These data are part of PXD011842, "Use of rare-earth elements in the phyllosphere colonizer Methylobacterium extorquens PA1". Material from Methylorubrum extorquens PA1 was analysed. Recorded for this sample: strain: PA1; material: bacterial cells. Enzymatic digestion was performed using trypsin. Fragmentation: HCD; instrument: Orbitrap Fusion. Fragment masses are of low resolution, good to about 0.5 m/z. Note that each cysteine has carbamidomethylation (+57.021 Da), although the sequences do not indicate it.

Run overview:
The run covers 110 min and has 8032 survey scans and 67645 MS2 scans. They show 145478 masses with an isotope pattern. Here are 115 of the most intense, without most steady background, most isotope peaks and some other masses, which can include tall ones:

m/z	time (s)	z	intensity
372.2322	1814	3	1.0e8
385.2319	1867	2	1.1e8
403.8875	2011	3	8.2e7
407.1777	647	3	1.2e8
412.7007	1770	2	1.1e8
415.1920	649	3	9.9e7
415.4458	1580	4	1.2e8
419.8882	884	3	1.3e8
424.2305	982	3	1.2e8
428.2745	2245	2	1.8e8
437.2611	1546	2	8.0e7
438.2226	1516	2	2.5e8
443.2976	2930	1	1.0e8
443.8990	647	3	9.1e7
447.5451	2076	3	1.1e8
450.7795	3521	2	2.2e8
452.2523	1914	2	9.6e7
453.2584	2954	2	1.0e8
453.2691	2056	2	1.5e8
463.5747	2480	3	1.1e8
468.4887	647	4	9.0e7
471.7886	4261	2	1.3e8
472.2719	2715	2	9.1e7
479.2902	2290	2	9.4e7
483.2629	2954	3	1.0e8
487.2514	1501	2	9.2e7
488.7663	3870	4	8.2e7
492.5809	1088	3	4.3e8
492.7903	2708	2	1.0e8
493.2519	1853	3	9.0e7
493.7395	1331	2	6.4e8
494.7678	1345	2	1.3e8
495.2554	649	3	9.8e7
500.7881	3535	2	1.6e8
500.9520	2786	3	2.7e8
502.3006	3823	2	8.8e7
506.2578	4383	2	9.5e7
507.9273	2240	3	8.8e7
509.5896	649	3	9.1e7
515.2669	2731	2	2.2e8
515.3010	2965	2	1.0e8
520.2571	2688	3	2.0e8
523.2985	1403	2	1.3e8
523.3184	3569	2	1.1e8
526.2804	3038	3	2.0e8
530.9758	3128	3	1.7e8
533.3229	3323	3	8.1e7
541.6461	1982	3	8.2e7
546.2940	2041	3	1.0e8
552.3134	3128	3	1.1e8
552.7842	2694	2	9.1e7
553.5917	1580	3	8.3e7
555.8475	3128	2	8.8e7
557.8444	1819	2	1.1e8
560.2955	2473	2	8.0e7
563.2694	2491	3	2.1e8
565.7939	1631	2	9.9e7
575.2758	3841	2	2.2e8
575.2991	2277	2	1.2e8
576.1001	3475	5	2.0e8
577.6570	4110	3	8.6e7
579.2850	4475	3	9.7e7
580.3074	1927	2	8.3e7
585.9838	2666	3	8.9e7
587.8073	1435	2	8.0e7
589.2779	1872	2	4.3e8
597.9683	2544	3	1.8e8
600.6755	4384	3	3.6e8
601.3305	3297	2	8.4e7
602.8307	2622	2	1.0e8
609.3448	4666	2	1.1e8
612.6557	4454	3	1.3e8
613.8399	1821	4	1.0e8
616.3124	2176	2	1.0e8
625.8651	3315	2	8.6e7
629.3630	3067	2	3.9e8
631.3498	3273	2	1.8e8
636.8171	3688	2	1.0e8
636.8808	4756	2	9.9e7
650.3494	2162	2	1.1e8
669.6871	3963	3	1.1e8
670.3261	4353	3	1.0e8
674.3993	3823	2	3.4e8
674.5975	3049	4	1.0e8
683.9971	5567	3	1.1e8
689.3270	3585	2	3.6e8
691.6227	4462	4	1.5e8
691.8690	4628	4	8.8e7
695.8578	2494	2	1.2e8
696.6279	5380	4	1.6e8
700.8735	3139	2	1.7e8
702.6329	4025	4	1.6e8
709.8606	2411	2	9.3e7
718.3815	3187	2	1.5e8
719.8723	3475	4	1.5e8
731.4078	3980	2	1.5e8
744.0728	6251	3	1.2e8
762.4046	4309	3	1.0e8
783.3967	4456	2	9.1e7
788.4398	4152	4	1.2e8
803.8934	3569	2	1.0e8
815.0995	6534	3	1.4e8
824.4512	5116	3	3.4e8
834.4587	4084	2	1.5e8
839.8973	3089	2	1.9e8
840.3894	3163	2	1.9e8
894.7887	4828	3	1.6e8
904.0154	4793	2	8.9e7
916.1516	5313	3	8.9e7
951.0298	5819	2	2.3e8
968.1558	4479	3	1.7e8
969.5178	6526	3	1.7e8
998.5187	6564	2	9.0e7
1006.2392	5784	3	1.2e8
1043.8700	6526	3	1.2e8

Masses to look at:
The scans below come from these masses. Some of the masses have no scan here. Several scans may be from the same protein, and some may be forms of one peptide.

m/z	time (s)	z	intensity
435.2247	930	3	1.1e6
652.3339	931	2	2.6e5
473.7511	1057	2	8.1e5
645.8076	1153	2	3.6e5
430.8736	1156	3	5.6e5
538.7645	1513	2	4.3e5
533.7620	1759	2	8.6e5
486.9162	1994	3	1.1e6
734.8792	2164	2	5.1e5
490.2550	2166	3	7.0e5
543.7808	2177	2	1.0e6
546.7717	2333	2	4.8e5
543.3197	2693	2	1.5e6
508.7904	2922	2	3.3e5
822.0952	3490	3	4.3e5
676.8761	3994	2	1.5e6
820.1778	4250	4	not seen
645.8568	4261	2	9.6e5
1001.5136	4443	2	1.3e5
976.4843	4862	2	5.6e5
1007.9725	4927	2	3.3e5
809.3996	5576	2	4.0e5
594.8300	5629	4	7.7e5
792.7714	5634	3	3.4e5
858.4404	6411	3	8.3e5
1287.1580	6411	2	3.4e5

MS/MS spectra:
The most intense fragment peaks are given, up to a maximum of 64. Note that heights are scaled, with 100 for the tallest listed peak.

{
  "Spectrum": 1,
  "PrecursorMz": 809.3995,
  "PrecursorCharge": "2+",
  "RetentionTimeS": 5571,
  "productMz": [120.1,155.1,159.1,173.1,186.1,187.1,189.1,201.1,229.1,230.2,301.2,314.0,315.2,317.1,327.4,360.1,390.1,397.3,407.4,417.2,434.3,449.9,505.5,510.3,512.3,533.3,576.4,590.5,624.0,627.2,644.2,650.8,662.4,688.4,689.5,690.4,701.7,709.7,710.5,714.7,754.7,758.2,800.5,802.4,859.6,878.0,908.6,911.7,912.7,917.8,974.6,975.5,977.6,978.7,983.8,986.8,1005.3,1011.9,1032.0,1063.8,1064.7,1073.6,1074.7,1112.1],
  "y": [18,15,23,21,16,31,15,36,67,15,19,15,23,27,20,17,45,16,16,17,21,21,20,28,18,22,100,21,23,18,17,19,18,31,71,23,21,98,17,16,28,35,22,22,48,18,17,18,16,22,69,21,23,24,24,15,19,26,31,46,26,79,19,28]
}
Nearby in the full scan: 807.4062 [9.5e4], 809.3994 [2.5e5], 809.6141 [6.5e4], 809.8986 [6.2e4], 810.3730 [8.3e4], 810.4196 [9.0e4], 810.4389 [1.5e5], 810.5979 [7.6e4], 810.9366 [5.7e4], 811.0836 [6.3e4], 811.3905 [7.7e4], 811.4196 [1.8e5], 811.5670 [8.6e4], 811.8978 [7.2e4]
Fragment assignments: y4 = 390.1, y6 +GE = 576.4, y7 +L = 689.5, y8 +L = 802.4, y9 +G = 859.6, y10 +D = 974.6, y11 +V = 1073.6, b2 +DL = 229.1, b3 +M = 360.1, b4 +G = 417.2, a2 = 201.1, parent-H2O²⁺ = 800.5, y7 iso1 = 690.4, y10 iso1 = 975.5, y11 iso1 = 1074.7
Top hit: DLMGQVDGLLGEGTGR
Confidence: 0.99

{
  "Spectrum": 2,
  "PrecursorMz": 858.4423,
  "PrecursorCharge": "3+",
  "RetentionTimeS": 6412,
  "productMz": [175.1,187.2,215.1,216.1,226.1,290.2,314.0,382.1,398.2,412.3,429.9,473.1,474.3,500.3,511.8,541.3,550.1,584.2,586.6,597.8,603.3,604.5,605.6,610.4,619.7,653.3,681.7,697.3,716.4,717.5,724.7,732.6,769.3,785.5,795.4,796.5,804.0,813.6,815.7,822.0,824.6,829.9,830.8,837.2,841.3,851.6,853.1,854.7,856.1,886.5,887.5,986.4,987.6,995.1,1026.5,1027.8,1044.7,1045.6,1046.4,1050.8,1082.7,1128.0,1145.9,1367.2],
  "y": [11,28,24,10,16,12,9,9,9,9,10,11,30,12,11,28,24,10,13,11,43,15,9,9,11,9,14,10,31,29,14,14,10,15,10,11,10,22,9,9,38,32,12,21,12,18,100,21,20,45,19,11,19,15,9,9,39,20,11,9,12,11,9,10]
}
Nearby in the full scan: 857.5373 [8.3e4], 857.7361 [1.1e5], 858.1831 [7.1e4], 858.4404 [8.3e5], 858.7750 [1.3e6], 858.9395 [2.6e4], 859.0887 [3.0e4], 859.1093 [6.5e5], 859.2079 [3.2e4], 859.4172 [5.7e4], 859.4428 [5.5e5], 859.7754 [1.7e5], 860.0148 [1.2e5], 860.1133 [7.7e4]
Fragment assignments: y1 +R = 175.1, y2 +D = 290.2, y4 +AL = 474.3, y5 +E = 603.3, y6 +I = 716.4, y8 +GL = 886.5, y9 +T = 987.6, y10 +G = 1044.7, y13²⁺ +SET = 681.7, b2 +TL = 215.1, b9 = 813.6, b22²⁺ = 1050.8, b8-NH3 = 697.3, b9-H2O = 795.4, b13-H2O²⁺ = 597.8, a2 = 187.2, y5 iso1 = 604.5, y8 iso1 = 887.5, y10 iso1 = 1045.6
Top hit: TLADNAGAVAQSLSETGTGLIEALDR
Confidence: 0.99

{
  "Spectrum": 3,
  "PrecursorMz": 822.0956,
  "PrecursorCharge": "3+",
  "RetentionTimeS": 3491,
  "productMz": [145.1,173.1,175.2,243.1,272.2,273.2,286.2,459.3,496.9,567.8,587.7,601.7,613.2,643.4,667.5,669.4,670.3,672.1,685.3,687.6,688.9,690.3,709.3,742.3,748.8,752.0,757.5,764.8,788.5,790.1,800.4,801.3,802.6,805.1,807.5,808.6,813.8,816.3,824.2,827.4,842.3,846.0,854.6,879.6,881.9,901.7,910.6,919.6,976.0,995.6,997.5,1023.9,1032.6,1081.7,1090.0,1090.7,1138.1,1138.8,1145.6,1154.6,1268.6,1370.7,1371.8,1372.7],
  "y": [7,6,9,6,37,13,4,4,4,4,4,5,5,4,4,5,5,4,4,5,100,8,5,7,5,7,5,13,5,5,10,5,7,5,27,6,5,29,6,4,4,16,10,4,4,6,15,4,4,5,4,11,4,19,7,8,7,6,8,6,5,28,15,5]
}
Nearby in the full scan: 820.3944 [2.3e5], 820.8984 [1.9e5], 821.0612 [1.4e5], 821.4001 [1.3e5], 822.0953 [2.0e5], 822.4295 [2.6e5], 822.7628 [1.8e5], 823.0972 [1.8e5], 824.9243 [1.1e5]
Fragment assignments: y1 +R = 175.2, y15²⁺ = 854.6, y19²⁺ = 1032.6, y19³⁺ = 688.9, y20²⁺ +D = 1090.0, y21³⁺ +L = 764.8, b2 +TA = 173.1, b3 +L = 286.2, b8 = 757.5, b14²⁺ = 669.4, b22²⁺ = 1145.6, y8-NH3 = 997.5, a2 = 145.1, y19-H2O²⁺ or y19-NH3²⁺ = 1023.9, parent-H2O³⁺ = 816.3
Top hit: TALDGGIEGRPGNVLFYATSNRR
Confidence: 0.80
Other candidates: other - 0.20

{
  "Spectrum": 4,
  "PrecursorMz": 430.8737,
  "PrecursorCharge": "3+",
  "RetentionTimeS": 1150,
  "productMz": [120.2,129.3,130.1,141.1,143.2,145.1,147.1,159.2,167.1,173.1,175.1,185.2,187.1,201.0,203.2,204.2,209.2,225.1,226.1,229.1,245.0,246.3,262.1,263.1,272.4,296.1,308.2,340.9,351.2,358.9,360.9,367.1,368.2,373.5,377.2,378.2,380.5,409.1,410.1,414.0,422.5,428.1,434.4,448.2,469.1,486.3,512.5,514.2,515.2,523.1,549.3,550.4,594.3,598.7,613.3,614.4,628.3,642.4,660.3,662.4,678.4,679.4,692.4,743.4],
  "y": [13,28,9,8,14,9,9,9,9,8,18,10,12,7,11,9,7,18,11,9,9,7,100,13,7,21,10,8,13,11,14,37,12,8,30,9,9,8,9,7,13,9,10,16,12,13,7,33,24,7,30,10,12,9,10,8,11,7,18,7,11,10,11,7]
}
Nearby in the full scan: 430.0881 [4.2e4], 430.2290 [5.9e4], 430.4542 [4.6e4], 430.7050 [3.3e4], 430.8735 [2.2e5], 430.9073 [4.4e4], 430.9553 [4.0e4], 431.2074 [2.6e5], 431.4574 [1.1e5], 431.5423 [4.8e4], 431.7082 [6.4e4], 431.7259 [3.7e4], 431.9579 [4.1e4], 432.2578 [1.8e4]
Fragment assignments: y1 +R = 175.1, y2 +S = 262.1, y3 +D = 377.2, y4 +A = 448.2, y5 +T = 549.3, y6 +E = 678.4, b2 +SH = 225.1, b3 +A = 296.1, b4 +A = 367.1, b5 +F = 514.2, b6 +V = 613.3, a5 = 486.3, imm. F = 120.2, b4 iso1 = 368.2, y3 iso1 = 378.2, y5 iso1 = 550.4
Top hit: SHAAFVETADSR
Confidence: 0.99

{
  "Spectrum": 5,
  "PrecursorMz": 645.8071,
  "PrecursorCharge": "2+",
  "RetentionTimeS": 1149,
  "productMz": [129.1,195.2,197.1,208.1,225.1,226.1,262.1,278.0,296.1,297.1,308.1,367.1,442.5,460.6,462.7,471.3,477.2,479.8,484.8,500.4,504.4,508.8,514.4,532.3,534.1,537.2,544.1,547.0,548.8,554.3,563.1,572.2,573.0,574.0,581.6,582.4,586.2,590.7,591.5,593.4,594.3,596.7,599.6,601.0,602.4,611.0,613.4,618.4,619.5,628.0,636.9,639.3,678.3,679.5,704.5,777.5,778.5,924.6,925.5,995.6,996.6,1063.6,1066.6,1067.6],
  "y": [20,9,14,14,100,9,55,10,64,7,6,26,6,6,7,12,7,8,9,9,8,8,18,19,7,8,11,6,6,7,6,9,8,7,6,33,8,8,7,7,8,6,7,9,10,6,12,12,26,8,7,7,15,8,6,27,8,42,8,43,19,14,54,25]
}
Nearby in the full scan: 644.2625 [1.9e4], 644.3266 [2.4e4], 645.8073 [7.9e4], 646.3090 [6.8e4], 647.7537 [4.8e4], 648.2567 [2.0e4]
Same neutral mass as scan 4, at another charge and at about the same time. Shared peaks include scan 4's b2, b3, b4, b5, b6, y2 and y6.
Fragment assignments: y2 +SR = 262.1, y6 = 678.3, y7 +V = 777.5, y8 +F = 924.6, y8²⁺ = 462.7, y9 +A = 995.6, y10 +A = 1066.6, y10²⁺ = 534.1, y11²⁺ +H = 602.4, b2 +SH = 225.1, b3 +A = 296.1, b4 +A = 367.1, b5 +F = 514.4, b6 +V = 613.4, y5-NH3 = 532.3, b3-H2O = 278.0, a2 = 197.1, parent-H2O²⁺ = 636.9, y6 iso1 = 679.5, y7 iso1 = 778.5, y8 iso1 = 925.5, y9 iso1 = 996.6, y10 iso1 = 1067.6
Top hit: SHAAFVETADSR
Confidence: 0.99

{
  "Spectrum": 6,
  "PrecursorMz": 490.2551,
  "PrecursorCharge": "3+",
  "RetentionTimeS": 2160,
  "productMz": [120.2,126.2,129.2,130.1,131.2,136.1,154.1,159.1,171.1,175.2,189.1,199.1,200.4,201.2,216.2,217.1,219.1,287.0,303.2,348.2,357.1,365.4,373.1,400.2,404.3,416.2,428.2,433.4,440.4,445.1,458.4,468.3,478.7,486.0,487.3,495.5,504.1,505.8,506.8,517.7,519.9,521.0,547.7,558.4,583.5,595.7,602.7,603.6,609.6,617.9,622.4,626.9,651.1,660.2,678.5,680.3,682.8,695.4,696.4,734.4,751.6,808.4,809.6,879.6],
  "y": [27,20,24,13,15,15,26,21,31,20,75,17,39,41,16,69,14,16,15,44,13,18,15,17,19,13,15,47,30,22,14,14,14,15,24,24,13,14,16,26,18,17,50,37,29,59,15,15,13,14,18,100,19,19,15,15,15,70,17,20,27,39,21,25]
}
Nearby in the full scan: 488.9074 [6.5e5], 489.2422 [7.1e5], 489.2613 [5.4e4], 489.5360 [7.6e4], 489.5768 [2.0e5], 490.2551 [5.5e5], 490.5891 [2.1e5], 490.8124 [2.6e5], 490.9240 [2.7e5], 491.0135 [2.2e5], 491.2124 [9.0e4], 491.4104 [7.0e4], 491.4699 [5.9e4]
Fragment assignments: y1 +R = 175.2, y2 +Q = 303.2, y3 +I = 416.2, y4 +A = 487.3, y5 +A = 558.4, y6 +H = 695.4, y6²⁺ = 348.2, y7 +L = 808.4, y8 +A = 879.6, y8²⁺ = 440.4, y10²⁺ +SQ = 547.7, y11²⁺ +A = 583.5, y12²⁺ +S = 626.9, b2 +SE = 217.1, b2-H2O = 199.1, a2 = 189.1, y6 iso1 = 696.4, y7 iso1 = 809.6
Top hit: SESASQALHAAIQR
Confidence: 0.99

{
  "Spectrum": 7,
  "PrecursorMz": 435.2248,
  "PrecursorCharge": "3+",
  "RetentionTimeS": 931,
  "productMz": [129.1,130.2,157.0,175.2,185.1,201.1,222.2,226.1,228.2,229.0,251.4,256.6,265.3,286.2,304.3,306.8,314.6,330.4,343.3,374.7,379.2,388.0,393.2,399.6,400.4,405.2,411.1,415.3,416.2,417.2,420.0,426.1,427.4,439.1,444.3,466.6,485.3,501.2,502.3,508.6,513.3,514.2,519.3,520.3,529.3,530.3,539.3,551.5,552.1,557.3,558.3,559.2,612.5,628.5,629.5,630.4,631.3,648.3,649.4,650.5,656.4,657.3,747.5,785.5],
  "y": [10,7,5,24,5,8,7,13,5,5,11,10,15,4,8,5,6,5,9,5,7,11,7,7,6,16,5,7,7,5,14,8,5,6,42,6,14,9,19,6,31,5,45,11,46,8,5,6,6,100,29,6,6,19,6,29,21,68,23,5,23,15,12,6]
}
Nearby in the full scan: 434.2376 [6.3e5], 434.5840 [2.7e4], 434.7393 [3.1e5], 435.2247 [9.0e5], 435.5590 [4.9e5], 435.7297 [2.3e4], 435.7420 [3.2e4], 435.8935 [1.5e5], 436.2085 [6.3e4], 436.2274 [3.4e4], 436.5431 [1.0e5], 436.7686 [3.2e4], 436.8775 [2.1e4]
Fragment assignments: y1 +R = 175.2, y2 +E = 304.3, y3 +T = 405.2, y4 +N = 519.3, y5 +E = 648.3, y6 +V = 747.5, b2 +AR = 228.2, b3 +D = 343.3, b4 +T = 444.3, b5 +L = 557.3, b6 +V = 656.4, b7 +E = 785.5, b7²⁺ = 393.2, y2-H2O = 286.2, y4-NH3 = 502.3, b9²⁺ or y4-H2O = 501.2, y4 iso1 = 520.3, b5 iso1 = 558.3, y5 iso1 = 649.4
Top hit: ARDTLVENTER
Confidence: 0.99

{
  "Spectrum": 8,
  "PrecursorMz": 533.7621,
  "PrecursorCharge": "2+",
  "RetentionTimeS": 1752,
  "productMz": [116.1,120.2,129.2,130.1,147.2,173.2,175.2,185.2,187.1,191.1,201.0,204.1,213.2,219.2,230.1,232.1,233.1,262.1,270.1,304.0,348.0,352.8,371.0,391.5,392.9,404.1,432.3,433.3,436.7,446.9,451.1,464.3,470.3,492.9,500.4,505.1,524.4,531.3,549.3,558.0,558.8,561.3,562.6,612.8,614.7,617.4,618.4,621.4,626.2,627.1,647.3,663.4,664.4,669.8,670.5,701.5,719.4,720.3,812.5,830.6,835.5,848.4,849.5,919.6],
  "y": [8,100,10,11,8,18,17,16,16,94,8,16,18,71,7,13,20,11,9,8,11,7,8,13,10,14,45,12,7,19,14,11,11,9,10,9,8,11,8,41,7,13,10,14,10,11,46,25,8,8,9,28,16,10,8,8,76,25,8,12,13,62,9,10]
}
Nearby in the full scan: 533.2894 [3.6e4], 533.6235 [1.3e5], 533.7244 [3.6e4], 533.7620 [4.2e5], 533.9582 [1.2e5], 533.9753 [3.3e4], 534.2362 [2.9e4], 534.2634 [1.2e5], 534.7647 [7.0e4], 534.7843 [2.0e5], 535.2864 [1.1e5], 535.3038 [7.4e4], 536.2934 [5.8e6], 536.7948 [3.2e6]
Fragment assignments: y1 +R = 175.2, y2 +S = 262.1, y4 +GL = 432.3, y5 +E = 561.3, y6 +G = 618.4, y7 +T = 719.4, y8 +E = 848.4, y9 +A = 919.6, b2 +FA = 219.2, y7-H2O = 701.5, b2-H2O = 201.0, a2 = 191.1, y4 iso1 = 433.3, y7 iso1 = 720.3, y8 iso1 = 849.5
Top hit: FAETGEGLSR
Confidence: 0.99

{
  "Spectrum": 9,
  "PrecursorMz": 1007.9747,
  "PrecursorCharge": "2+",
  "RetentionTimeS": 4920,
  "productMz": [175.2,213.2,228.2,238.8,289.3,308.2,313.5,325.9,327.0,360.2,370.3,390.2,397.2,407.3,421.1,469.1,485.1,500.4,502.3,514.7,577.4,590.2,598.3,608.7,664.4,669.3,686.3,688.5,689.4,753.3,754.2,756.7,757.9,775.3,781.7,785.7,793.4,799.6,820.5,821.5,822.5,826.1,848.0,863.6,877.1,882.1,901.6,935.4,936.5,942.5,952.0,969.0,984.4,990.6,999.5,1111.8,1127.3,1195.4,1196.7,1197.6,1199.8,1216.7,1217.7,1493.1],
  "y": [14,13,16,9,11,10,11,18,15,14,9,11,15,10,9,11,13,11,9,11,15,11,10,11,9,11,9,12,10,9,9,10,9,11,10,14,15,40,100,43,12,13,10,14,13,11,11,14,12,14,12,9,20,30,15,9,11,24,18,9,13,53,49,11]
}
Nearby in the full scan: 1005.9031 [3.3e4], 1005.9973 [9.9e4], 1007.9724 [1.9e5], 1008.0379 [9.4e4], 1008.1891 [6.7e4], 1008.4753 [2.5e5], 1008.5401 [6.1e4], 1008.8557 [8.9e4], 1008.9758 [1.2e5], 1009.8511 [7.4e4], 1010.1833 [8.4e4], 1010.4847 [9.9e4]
Fragment assignments: y1 +R = 175.2, y3 +GG = 289.3, y4 +A = 360.2, y8 = 820.5, y9 +D = 935.4, y12 +PLA = 1216.7, b8 = 799.6, b3-H2O = 308.2, b4-H2O = 407.3, a4 = 397.2, y8 iso1 = 821.5, y12 iso1 = 1217.7
Top hit: LPDVGDSDPLADPFSEAGGR
Confidence: 0.90

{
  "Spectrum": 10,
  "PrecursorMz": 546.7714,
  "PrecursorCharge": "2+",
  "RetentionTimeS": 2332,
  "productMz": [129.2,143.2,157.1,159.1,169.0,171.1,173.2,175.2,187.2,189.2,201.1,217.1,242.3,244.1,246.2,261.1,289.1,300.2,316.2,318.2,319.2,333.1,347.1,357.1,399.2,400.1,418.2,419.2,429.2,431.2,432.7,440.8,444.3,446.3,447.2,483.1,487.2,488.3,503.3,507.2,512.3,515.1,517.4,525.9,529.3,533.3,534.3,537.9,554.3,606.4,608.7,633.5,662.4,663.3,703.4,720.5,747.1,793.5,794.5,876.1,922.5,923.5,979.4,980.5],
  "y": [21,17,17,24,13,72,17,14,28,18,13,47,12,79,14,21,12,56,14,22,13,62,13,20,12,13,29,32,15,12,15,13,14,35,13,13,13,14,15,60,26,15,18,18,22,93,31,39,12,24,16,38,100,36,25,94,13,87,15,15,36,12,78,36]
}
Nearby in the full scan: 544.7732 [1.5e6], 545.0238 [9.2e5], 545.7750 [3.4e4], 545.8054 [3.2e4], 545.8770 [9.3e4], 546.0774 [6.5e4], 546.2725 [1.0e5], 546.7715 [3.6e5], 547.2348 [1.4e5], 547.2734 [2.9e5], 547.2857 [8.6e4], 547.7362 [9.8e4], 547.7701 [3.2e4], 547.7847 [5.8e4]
Fragment assignments: y1 +R = 175.2, y2 +A = 246.2, y3 +S = 333.1, y4 +L = 446.3, y5 +S = 533.3, y6 +E = 662.4, y7 +M = 793.5, y8 +E = 922.5, y9 +G = 979.4, b2 +IG = 171.1, b3 +E = 300.2, b4 +M = 431.2, y1-H2O = 157.1, y3-NH3 = 316.2, a2 = 143.2, parent-H2O²⁺ = 537.9, y4 iso1 = 447.2, y5 iso1 = 534.3, y6 iso1 = 663.3, y7 iso1 = 794.5, y8 iso1 = 923.5, y9 iso1 = 980.5
Top hit: IGEMESLSAR
Confidence: 0.99

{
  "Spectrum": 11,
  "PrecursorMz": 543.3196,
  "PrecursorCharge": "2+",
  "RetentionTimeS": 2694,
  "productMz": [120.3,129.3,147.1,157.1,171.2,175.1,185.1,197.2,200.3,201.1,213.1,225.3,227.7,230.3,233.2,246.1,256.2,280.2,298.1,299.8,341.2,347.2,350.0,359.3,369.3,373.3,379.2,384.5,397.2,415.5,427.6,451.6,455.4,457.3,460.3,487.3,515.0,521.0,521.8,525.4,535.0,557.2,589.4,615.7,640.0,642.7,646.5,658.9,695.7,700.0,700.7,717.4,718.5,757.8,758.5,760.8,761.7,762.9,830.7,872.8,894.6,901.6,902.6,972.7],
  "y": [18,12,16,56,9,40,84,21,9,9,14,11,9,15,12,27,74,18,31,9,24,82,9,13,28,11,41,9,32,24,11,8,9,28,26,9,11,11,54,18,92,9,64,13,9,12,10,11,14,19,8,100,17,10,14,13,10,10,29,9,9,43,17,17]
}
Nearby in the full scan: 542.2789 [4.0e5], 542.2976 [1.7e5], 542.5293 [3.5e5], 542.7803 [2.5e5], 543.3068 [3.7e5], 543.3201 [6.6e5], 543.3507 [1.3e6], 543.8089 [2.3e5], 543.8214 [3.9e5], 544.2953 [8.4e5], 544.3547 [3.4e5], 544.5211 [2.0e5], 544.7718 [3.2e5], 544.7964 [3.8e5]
Fragment assignments: y1 +R = 175.1, y2 +A = 246.1, y3 +I = 359.3, y4 +T = 460.3, y5 +E = 589.4, y6 +Q = 717.4, y8 +AL = 901.6, y9 +A = 972.7, b2 +LA = 185.1, b3 +A = 256.2, b4 +L = 369.3, a2 or y1-H2O = 157.1, y6 iso1 = 718.5, y8 iso1 = 902.6
Top hit: LAALQETIAR
Confidence: 0.99

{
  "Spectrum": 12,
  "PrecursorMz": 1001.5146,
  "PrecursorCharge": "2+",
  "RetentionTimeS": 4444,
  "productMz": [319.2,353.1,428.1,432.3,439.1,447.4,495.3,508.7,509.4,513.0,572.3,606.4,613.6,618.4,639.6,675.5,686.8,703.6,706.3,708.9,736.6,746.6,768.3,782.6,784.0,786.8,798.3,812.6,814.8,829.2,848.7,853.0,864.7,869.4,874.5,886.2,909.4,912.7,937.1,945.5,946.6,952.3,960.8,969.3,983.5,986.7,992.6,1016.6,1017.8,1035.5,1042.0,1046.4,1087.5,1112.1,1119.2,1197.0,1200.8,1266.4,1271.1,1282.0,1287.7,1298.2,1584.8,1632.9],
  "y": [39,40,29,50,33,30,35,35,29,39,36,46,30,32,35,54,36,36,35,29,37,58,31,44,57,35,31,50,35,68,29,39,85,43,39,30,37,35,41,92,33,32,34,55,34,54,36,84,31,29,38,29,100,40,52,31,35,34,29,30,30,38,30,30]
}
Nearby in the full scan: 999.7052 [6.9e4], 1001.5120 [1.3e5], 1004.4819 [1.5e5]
Fragment assignments: y3 +GSR = 319.2, y6 +GEI = 618.4, y7 +G = 675.5, y8 +A = 746.6, y9 +Q = 874.5, y10 +A = 945.5, y11 +A = 1016.6, y12 +A = 1087.5, y13 +L = 1200.8, y14 +S = 1287.7, y16²⁺ +AL = 736.6, b11 = 986.7, y4 or b5 = 432.3, parent-H2O²⁺ = 992.6, y10 iso1 = 946.6, y11 iso1 = 1017.8
Top hit: GSEASVALSLAAAQAGGEIGSR
Confidence: 0.99

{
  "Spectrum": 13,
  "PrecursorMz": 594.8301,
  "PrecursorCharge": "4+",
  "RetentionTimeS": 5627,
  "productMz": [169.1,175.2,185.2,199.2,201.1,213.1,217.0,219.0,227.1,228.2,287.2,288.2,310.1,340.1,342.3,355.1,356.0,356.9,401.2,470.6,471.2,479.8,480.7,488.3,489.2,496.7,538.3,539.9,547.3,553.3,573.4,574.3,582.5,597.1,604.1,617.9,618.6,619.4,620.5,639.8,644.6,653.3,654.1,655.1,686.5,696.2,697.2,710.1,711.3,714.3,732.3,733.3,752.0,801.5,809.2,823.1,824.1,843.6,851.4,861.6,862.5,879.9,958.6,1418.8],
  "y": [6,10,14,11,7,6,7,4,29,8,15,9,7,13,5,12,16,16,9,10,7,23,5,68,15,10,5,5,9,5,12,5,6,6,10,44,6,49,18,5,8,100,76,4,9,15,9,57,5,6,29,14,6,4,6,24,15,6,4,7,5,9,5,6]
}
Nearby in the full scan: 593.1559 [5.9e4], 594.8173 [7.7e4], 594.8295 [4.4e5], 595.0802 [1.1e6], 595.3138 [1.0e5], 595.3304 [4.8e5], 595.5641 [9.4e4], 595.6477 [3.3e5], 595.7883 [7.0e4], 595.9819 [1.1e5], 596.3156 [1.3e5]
Fragment assignments: y1 +R = 175.2, y3 +LL = 401.2, y3²⁺ = 201.1, y4 +S = 488.3, y5 +M = 619.4, y5²⁺ = 310.1, y6 +L = 732.3, y7 +E = 861.6, y8 +P = 958.6, y8²⁺ = 479.8, b2 +LV = 213.1, b3 +E = 342.3, b8²⁺ = 496.7, b9²⁺ +I = 553.3, b10²⁺ +E = 617.9, b11²⁺ +A = 653.3, b12 +L = 1418.8, b12²⁺ = 710.1, b14²⁺ +PE = 823.1, b15²⁺ +L = 879.9, y4-NH3 = 471.2, y6-H2O = 714.3, y7-H2O = 843.6, a2 = 185.2, y4 iso1 = 489.2, y5 iso1 = 620.5, y6 iso1 = 733.3, y7 iso1 = 862.5
Top hit: LVEIHREDIEALPELMSLLR
Confidence: 0.99

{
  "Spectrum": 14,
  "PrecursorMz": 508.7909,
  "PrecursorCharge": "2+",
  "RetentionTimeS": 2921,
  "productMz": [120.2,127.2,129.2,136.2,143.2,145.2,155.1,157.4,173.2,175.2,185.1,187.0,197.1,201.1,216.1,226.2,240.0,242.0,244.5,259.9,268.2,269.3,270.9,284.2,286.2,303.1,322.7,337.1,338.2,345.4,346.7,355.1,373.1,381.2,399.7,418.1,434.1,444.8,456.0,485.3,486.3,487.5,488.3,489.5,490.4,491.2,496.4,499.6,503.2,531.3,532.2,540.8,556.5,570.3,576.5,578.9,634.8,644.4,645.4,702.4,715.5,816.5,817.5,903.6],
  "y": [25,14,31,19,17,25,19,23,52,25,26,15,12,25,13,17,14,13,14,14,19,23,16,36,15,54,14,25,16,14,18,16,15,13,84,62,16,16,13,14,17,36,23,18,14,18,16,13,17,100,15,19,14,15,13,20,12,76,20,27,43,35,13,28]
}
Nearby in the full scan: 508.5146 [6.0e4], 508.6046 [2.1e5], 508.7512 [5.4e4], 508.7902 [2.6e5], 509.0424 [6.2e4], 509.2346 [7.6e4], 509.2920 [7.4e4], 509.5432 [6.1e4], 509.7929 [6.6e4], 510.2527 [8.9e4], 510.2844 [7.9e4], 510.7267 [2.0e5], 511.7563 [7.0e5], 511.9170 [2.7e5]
Fragment assignments: y1 +R = 175.2, y3 +AG = 303.1, y4 +D = 418.1, y5 +L = 531.3, y6 +L = 644.4, y6²⁺ = 322.7, y7 +A = 715.5, y8 +T = 816.5, y9 +S = 903.6, b2 +LS = 201.1, b4 +TA = 373.1, b5 +L = 486.3, y3-NH3 = 286.2, b3-H2O = 284.2, a2 = 173.2, y5 iso1 = 532.2, y6 iso1 = 645.4, y8 iso1 = 817.5
Top hit: LSTALLDAGR
Confidence: 0.99

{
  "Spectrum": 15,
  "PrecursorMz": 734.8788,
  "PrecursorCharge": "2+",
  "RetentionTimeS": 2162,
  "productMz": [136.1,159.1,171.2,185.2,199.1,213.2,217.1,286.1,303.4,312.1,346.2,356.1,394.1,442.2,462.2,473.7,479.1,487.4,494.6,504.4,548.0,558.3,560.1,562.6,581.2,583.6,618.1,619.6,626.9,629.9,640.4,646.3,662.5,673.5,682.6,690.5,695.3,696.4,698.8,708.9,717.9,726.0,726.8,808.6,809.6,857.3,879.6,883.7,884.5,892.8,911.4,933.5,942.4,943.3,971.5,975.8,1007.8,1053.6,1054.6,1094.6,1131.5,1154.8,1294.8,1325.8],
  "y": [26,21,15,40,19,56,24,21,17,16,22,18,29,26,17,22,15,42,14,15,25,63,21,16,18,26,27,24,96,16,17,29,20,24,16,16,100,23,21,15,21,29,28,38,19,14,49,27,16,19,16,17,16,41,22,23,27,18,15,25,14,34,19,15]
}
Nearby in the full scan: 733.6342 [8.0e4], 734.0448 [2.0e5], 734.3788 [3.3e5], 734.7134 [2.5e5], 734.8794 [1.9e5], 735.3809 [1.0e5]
The same neutral mass as scan 6, in a different charge state and at about the same time. The peaks in common include that scan's y4, y5, y6, y7, y8, y10²⁺, y11²⁺ and y12²⁺.
Fragment assignments: y2 +QR = 303.4, y4 +AI = 487.4, y5 +A = 558.3, y6 +H = 695.3, y7 +L = 808.6, y8 +A = 879.6, y9 +Q = 1007.8, y9²⁺ = 504.4, y10 +S = 1094.6, y10²⁺ = 548.0, y11²⁺ +A = 583.6, y12²⁺ +S = 626.9, b2 +SE = 217.1, b5 +SAS = 462.2, b9 = 911.4, b11 +AA = 1053.6, b13 +IQ = 1294.8, b2-H2O = 199.1, b3-H2O = 286.1, parent-H2O²⁺ = 726.0, y6 iso1 = 696.4, y7 iso1 = 809.6, b11 iso1 = 1054.6
Top hit: SESASQALHAAIQR
Confidence: 0.99

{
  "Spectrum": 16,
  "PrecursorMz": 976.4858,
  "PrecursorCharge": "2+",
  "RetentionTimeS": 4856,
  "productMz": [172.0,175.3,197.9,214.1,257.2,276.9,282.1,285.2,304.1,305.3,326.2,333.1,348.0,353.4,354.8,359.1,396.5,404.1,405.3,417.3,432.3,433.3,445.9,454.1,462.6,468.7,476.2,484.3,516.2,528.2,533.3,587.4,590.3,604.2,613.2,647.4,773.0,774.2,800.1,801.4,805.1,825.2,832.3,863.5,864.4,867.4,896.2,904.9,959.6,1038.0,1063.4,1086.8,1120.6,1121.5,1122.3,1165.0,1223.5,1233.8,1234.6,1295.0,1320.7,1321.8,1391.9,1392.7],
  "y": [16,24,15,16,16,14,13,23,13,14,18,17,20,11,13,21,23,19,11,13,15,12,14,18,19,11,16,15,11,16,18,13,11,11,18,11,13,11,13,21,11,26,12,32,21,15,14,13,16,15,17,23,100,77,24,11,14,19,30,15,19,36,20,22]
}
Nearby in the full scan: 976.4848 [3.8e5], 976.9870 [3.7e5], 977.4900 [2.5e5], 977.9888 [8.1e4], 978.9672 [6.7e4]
Fragment assignments: y1 +R = 175.3, y2 +E = 304.1, y5 +TLE = 647.4, y7 +DT = 863.5, y9 +SL = 1063.4, y10 +G = 1120.6, y11 +L = 1233.8, y12 +S = 1320.7, y13 +A = 1391.9, b3 +VGG = 214.1, b4 +A = 285.2, b5 +F = 432.3, b9 = 832.3, a4 = 257.2, a6 = 533.3, y7 iso1 = 864.4, y10 iso1 = 1121.5
Top hit: VGGAFEASLGSLDTTLEER
Confidence: 0.99

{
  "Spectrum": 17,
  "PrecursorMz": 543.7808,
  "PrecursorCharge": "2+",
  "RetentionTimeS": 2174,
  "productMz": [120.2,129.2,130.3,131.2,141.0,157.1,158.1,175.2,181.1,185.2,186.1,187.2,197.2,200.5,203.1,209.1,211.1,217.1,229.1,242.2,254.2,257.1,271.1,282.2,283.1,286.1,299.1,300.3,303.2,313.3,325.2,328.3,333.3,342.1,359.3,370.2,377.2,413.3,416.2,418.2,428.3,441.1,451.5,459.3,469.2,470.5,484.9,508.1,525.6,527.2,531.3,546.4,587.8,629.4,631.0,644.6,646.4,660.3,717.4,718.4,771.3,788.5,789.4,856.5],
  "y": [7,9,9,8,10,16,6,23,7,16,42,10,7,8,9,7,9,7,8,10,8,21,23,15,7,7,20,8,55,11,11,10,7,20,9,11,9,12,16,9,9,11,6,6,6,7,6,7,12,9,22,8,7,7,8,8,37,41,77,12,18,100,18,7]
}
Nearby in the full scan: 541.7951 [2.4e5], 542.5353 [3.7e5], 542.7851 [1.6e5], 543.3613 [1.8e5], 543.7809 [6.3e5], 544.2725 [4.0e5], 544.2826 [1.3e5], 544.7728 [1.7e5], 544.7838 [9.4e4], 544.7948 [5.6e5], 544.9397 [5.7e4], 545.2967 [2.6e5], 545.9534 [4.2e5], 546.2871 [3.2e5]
Fragment assignments: y1 +R = 175.2, y2 +Q = 303.2, y3 +D = 418.2, y4 +L = 531.3, y5 +D = 646.4, y6 +A = 717.4, y6²⁺ = 359.3, y7 +A = 788.5, b3 +GGA = 186.1, b4 +L = 299.1, b5 +A = 370.2, b6 +A = 441.1, y1-H2O = 157.1, y2-NH3 = 286.1, y7-NH3 = 771.3, a4 = 271.1, y6 iso1 = 718.4, y7 iso1 = 789.4
Top hit: GGALAADLDQR
Confidence: 0.99

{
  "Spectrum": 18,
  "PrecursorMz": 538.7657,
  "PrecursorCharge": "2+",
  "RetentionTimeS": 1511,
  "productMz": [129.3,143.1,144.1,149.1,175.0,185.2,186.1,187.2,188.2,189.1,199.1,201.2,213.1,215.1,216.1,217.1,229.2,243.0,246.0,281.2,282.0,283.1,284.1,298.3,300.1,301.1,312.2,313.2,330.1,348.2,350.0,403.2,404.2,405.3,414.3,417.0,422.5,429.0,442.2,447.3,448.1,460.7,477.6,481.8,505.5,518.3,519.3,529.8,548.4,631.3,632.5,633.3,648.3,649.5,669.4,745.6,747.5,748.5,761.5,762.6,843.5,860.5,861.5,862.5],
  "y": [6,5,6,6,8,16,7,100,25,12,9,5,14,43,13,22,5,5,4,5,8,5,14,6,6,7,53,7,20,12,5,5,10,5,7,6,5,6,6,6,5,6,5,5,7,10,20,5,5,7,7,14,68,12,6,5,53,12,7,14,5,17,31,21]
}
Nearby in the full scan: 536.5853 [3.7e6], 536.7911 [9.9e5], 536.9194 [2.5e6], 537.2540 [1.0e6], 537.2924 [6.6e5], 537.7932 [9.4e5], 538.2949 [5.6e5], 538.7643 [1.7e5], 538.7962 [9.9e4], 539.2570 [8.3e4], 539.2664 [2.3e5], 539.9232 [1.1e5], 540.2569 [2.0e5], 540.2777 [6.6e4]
Compared with scan 7, the neutral mass is about 227.14 Da lighter. Recurring here: that scan's y1, y3, y4, y5 and y6. Moved by the same mass: scan 7's b4 to 217.1 (b2 here), b5 to 330.1 (b3 here).
Fragment assignments: y1 +R = 175.0, y3 +TE = 405.3, y4 +N = 519.3, y5 +E = 648.3, y6 +V = 747.5, y7 +L = 860.5, b2 +DT = 217.1, b3 +L = 330.1, y5-NH3 = 631.3, y7-NH3 = 843.5, b2-H2O = 199.1, b3-H2O = 312.2, parent-H2O²⁺ = 529.8, y5 iso1 = 649.5, y6 iso1 = 748.5
Top hit: DTLVENTER
Confidence: 0.99

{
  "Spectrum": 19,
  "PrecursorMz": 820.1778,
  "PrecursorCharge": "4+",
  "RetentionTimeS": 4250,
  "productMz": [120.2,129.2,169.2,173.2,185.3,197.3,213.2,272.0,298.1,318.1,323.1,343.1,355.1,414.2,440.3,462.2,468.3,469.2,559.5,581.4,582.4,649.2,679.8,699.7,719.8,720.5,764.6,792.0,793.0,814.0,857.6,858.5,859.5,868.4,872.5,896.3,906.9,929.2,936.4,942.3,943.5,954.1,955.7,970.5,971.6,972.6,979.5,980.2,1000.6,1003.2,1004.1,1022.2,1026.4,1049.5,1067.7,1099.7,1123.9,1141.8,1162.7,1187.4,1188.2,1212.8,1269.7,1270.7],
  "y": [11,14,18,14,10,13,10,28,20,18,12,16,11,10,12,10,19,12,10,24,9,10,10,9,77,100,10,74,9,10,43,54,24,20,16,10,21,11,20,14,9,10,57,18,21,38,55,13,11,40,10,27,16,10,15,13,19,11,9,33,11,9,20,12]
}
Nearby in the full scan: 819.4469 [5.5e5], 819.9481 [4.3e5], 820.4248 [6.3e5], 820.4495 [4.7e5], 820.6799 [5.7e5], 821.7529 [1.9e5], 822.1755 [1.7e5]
Fragment assignments: y5 = 559.5, y8 +PTD = 872.5, y10 +GA = 1000.6, y12 +PD = 1212.8, y13 +G = 1269.7, y17²⁺ = 857.6, y19²⁺ +PA = 942.3, y21²⁺ +PA = 1026.4, y24²⁺ +PPK = 1187.4, y24³⁺ = 792.0, y27³⁺ +ASA = 868.4, y29³⁺ +FD = 955.7, y30³⁺ +A = 979.5, y31³⁺ +A = 1003.2, b2 +GD = 173.2, b3 +V = 272.0, b4 +A = 343.1, b5 +A = 414.2, b12 = 1099.7, imm. F = 120.2, y13 iso1 = 1270.7
Top hit: GDVAAFDASAPPKPAPAVAFKGPDGAPTDLASLR
Confidence: 0.99

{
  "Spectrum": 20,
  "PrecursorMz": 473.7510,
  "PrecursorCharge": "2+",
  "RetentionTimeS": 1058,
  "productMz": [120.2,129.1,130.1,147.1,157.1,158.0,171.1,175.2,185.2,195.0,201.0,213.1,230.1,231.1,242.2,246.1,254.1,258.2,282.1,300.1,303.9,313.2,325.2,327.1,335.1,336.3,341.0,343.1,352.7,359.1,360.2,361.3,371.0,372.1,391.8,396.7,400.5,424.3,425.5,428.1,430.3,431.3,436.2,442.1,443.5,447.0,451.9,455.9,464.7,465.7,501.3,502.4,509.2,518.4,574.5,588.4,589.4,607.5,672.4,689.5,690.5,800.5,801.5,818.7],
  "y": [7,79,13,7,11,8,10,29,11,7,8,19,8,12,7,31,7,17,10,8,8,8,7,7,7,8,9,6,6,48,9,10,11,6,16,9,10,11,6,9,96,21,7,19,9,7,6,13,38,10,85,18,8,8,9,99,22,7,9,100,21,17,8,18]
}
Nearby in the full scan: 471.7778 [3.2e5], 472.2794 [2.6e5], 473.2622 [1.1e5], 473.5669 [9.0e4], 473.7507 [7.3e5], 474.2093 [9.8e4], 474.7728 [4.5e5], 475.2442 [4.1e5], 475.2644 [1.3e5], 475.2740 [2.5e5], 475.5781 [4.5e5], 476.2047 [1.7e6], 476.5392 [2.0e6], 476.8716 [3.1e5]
Fragment assignments: y1 +R = 175.2, y2 +A = 246.1, y4 +AL = 430.3, y5 +A = 501.3, y6 +S = 588.4, y7 +T = 689.5, y8 +E = 818.7, b2 +GA = 129.1, b3 +E = 258.2, y1-H2O = 157.1, y8-H2O = 800.5, b5-H2O = 428.1, a3 = 230.1, b4 or y3 = 359.1, parent-H2O²⁺ = 464.7, y4 iso1 = 431.3, y5 iso1 = 502.4, y6 iso1 = 589.4, y7 iso1 = 690.5
Top hit: GAETSAALAR
Confidence: 0.99

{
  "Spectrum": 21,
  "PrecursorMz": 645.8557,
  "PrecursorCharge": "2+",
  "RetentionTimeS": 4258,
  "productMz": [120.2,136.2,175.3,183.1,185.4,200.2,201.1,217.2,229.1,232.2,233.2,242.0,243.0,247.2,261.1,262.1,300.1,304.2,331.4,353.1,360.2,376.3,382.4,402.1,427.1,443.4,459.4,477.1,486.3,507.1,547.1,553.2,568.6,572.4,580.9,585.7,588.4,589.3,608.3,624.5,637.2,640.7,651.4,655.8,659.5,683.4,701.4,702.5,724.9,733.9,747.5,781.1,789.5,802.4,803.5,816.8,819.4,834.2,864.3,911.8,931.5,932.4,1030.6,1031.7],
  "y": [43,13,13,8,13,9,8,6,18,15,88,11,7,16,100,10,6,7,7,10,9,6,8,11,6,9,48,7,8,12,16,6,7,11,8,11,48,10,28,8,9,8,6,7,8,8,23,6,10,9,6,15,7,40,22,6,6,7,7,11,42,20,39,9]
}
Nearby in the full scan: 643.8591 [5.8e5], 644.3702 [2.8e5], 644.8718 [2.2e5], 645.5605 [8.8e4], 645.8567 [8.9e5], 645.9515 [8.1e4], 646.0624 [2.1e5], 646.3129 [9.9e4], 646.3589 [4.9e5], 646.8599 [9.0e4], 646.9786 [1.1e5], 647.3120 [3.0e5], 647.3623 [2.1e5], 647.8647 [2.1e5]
Fragment assignments: y1 +R = 175.3, y2 +G = 232.2, y5 +GGI = 459.4, y6 +E = 588.4, y7 +L = 701.4, y8 +T = 802.4, y9 +E = 931.5, y10 +V = 1030.6, b2 +LF = 261.1, b3 +V = 360.2, y7-H2O = 683.4, b5-H2O = 572.4, a2 = 233.2, imm. F = 120.2, y6 iso1 = 589.3, y7 iso1 = 702.5, y8 iso1 = 803.5, y9 iso1 = 932.4, y10 iso1 = 1031.7
Top hit: LFVETLEGGIGR
Confidence: 0.99

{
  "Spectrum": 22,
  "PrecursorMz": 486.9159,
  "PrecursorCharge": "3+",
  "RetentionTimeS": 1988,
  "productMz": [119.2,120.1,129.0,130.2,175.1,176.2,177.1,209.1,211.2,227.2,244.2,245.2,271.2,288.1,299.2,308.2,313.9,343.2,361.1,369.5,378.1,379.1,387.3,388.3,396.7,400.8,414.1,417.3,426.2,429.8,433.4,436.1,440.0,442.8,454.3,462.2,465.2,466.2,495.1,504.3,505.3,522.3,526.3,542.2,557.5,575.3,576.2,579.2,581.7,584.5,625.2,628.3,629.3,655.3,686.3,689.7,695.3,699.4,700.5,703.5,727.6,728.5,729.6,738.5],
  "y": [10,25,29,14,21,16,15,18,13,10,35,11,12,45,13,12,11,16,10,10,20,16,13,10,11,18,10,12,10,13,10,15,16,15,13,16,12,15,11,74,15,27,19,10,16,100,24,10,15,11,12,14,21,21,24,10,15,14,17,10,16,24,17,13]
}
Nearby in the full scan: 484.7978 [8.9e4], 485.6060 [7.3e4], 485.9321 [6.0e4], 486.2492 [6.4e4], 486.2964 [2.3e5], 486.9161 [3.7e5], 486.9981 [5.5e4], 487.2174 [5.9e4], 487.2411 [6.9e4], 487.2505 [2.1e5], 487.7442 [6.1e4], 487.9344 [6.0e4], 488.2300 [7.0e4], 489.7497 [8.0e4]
Fragment assignments: y1 +R = 175.1, y2 +I = 288.1, y3 +E = 417.3, y4 +S = 504.3, y5 +A = 575.3, b3 +LGH = 308.2, b5 +AF = 526.3, b6 +E = 655.3, b8²⁺ +TQ = 442.8, imm. F = 120.1, y4 iso1 = 505.3
Top hit: LGHAFETQASEIR
Confidence: 0.99

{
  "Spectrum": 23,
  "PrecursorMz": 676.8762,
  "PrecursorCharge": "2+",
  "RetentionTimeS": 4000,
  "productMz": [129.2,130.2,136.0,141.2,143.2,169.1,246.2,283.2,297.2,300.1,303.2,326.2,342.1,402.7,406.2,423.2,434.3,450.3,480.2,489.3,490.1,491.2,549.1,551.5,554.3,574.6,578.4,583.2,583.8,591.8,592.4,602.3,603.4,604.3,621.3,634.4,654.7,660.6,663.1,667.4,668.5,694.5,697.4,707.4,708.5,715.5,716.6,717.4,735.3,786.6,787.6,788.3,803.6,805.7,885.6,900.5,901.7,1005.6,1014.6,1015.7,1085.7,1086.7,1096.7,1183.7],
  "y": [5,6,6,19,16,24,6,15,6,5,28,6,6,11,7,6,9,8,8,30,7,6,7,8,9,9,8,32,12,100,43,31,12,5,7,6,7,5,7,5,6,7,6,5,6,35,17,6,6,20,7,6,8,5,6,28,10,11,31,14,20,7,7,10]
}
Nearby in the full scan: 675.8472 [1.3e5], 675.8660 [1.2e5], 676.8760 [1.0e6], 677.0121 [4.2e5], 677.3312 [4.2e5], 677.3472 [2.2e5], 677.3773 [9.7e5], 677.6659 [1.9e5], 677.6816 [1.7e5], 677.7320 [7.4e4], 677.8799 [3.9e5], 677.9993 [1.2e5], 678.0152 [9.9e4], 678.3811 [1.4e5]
Fragment assignments: y2 +AR = 246.2, y3 +G = 303.2, y4 +W = 489.3, y5 +L = 602.3, y6 +L = 715.5, y7 +A = 786.6, y8 +N = 900.5, y9 +N = 1014.6, y10 +A = 1085.7, y11²⁺ +P = 591.8, b7-NH3 = 621.3, a2 = 143.2, y5 iso1 = 603.4, y6 iso1 = 716.6, y7 iso1 = 787.6, y9 iso1 = 1015.7, y10 iso1 = 1086.7
Top hit: GLPANNALLWGAR
Confidence: 0.99

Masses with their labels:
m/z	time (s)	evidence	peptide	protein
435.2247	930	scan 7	ARDTLVENTER	ATP-binding protein (A0AAX3WDA8)
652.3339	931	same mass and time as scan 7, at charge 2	ARDTLVENTER	ATP-binding protein (A0AAX3WDA8)
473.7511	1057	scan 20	GAETSAALAR	Apolipoprotein A1/A4/E (A0AAX3WDI4)
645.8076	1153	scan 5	SHAAFVETADSR	Apolipoprotein A1/A4/E (A0AAX3WDI4)
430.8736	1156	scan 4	SHAAFVETADSR	Apolipoprotein A1/A4/E (A0AAX3WDI4)
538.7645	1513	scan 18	DTLVENTER	ATP-binding protein (A0AAX3WDA8)
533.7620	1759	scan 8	FAETGEGLSR	Apolipoprotein A1/A4/E (A0AAX3WDI4)
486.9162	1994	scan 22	LGHAFETQASEIR	Apolipoprotein A1/A4/E (A0AAX3WDI4)
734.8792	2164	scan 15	SESASQALHAAIQR	Apolipoprotein A1/A4/E (A0AAX3WDI4)
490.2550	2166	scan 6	SESASQALHAAIQR	Apolipoprotein A1/A4/E (A0AAX3WDI4)
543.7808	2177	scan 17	GGALAADLDQR	Apolipoprotein A1/A4/E (A0AAX3WDI4)
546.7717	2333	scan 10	IGEMESLSAR	Apolipoprotein A1/A4/E (A0AAX3WDI4)
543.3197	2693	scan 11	LAALQETIAR	Apolipoprotein A1/A4/E (A0AAX3WDI4)
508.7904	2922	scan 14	LSTALLDAGR	Membrane-bound metallopeptidase (A0A2N9AS39)
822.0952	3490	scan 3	TALDGGIEGRPGNVLFYATSNRR (uncertain)	ATP-binding protein (A0AAX3WDA8), if the peptide is right
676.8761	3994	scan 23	GLPANNALLWGAR	ATP-binding protein (A0AAX3WDA8)
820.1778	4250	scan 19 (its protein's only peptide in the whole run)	GDVAAFDASAPPKPAPAVAFKGPDGAPTDLASLR	Redoxin domain protein (B7KW74) (rests on one peptide)
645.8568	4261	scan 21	LFVETLEGGIGR	Apolipoprotein A1/A4/E (A0AAX3WDI4)
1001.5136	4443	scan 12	GSEASVALSLAAAQAGGEIGSR	Apolipoprotein A1/A4/E (A0AAX3WDI4)
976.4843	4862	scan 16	VGGAFEASLGSLDTTLEER	a variant or close relative of Apolipoprotein A1/A4/E (A0AAX3WDI4)
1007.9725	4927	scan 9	LPDVGDSDPLADPFSEAGGR	Apolipoprotein A1/A4/E (A0AAX3WDI4)
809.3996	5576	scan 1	DLMGQVDGLLGEGTGR	Apolipoprotein A1/A4/E (A0AAX3WDI4)
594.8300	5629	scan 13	LVEIHREDIEALPELMSLLR	ATP-binding protein (A0AAX3WDA8)
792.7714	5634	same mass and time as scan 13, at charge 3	LVEIHREDIEALPELMSLLR	ATP-binding protein (A0AAX3WDA8)
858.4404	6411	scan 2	TLADNAGAVAQSLSETGTGLIEALDR	Apolipoprotein A1/A4/E (A0AAX3WDI4)
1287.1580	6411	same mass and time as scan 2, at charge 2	TLADNAGAVAQSLSETGTGLIEALDR	Apolipoprotein A1/A4/E (A0AAX3WDI4)

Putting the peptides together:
- Scans 1, 2, 4, 5, 6, 8, 9, 10, 11, 12, 15, 16, 17, 20, 21 and 22: 14 peptides of Apolipoprotein A1/A4/E (KEC54_25680, A0AAX3WDI4, Methylorubrum extorquens) or of its close relatives.
- Scans 7, 13, 18 and 23: 4 peptides of ATP-binding protein (KEC54_23700, A0AAX3WDA8, Methylorubrum extorquens). These scans cover residues 72-82, 86-98 and 126-145 of its 296 residues. Scan 3 may belong here too.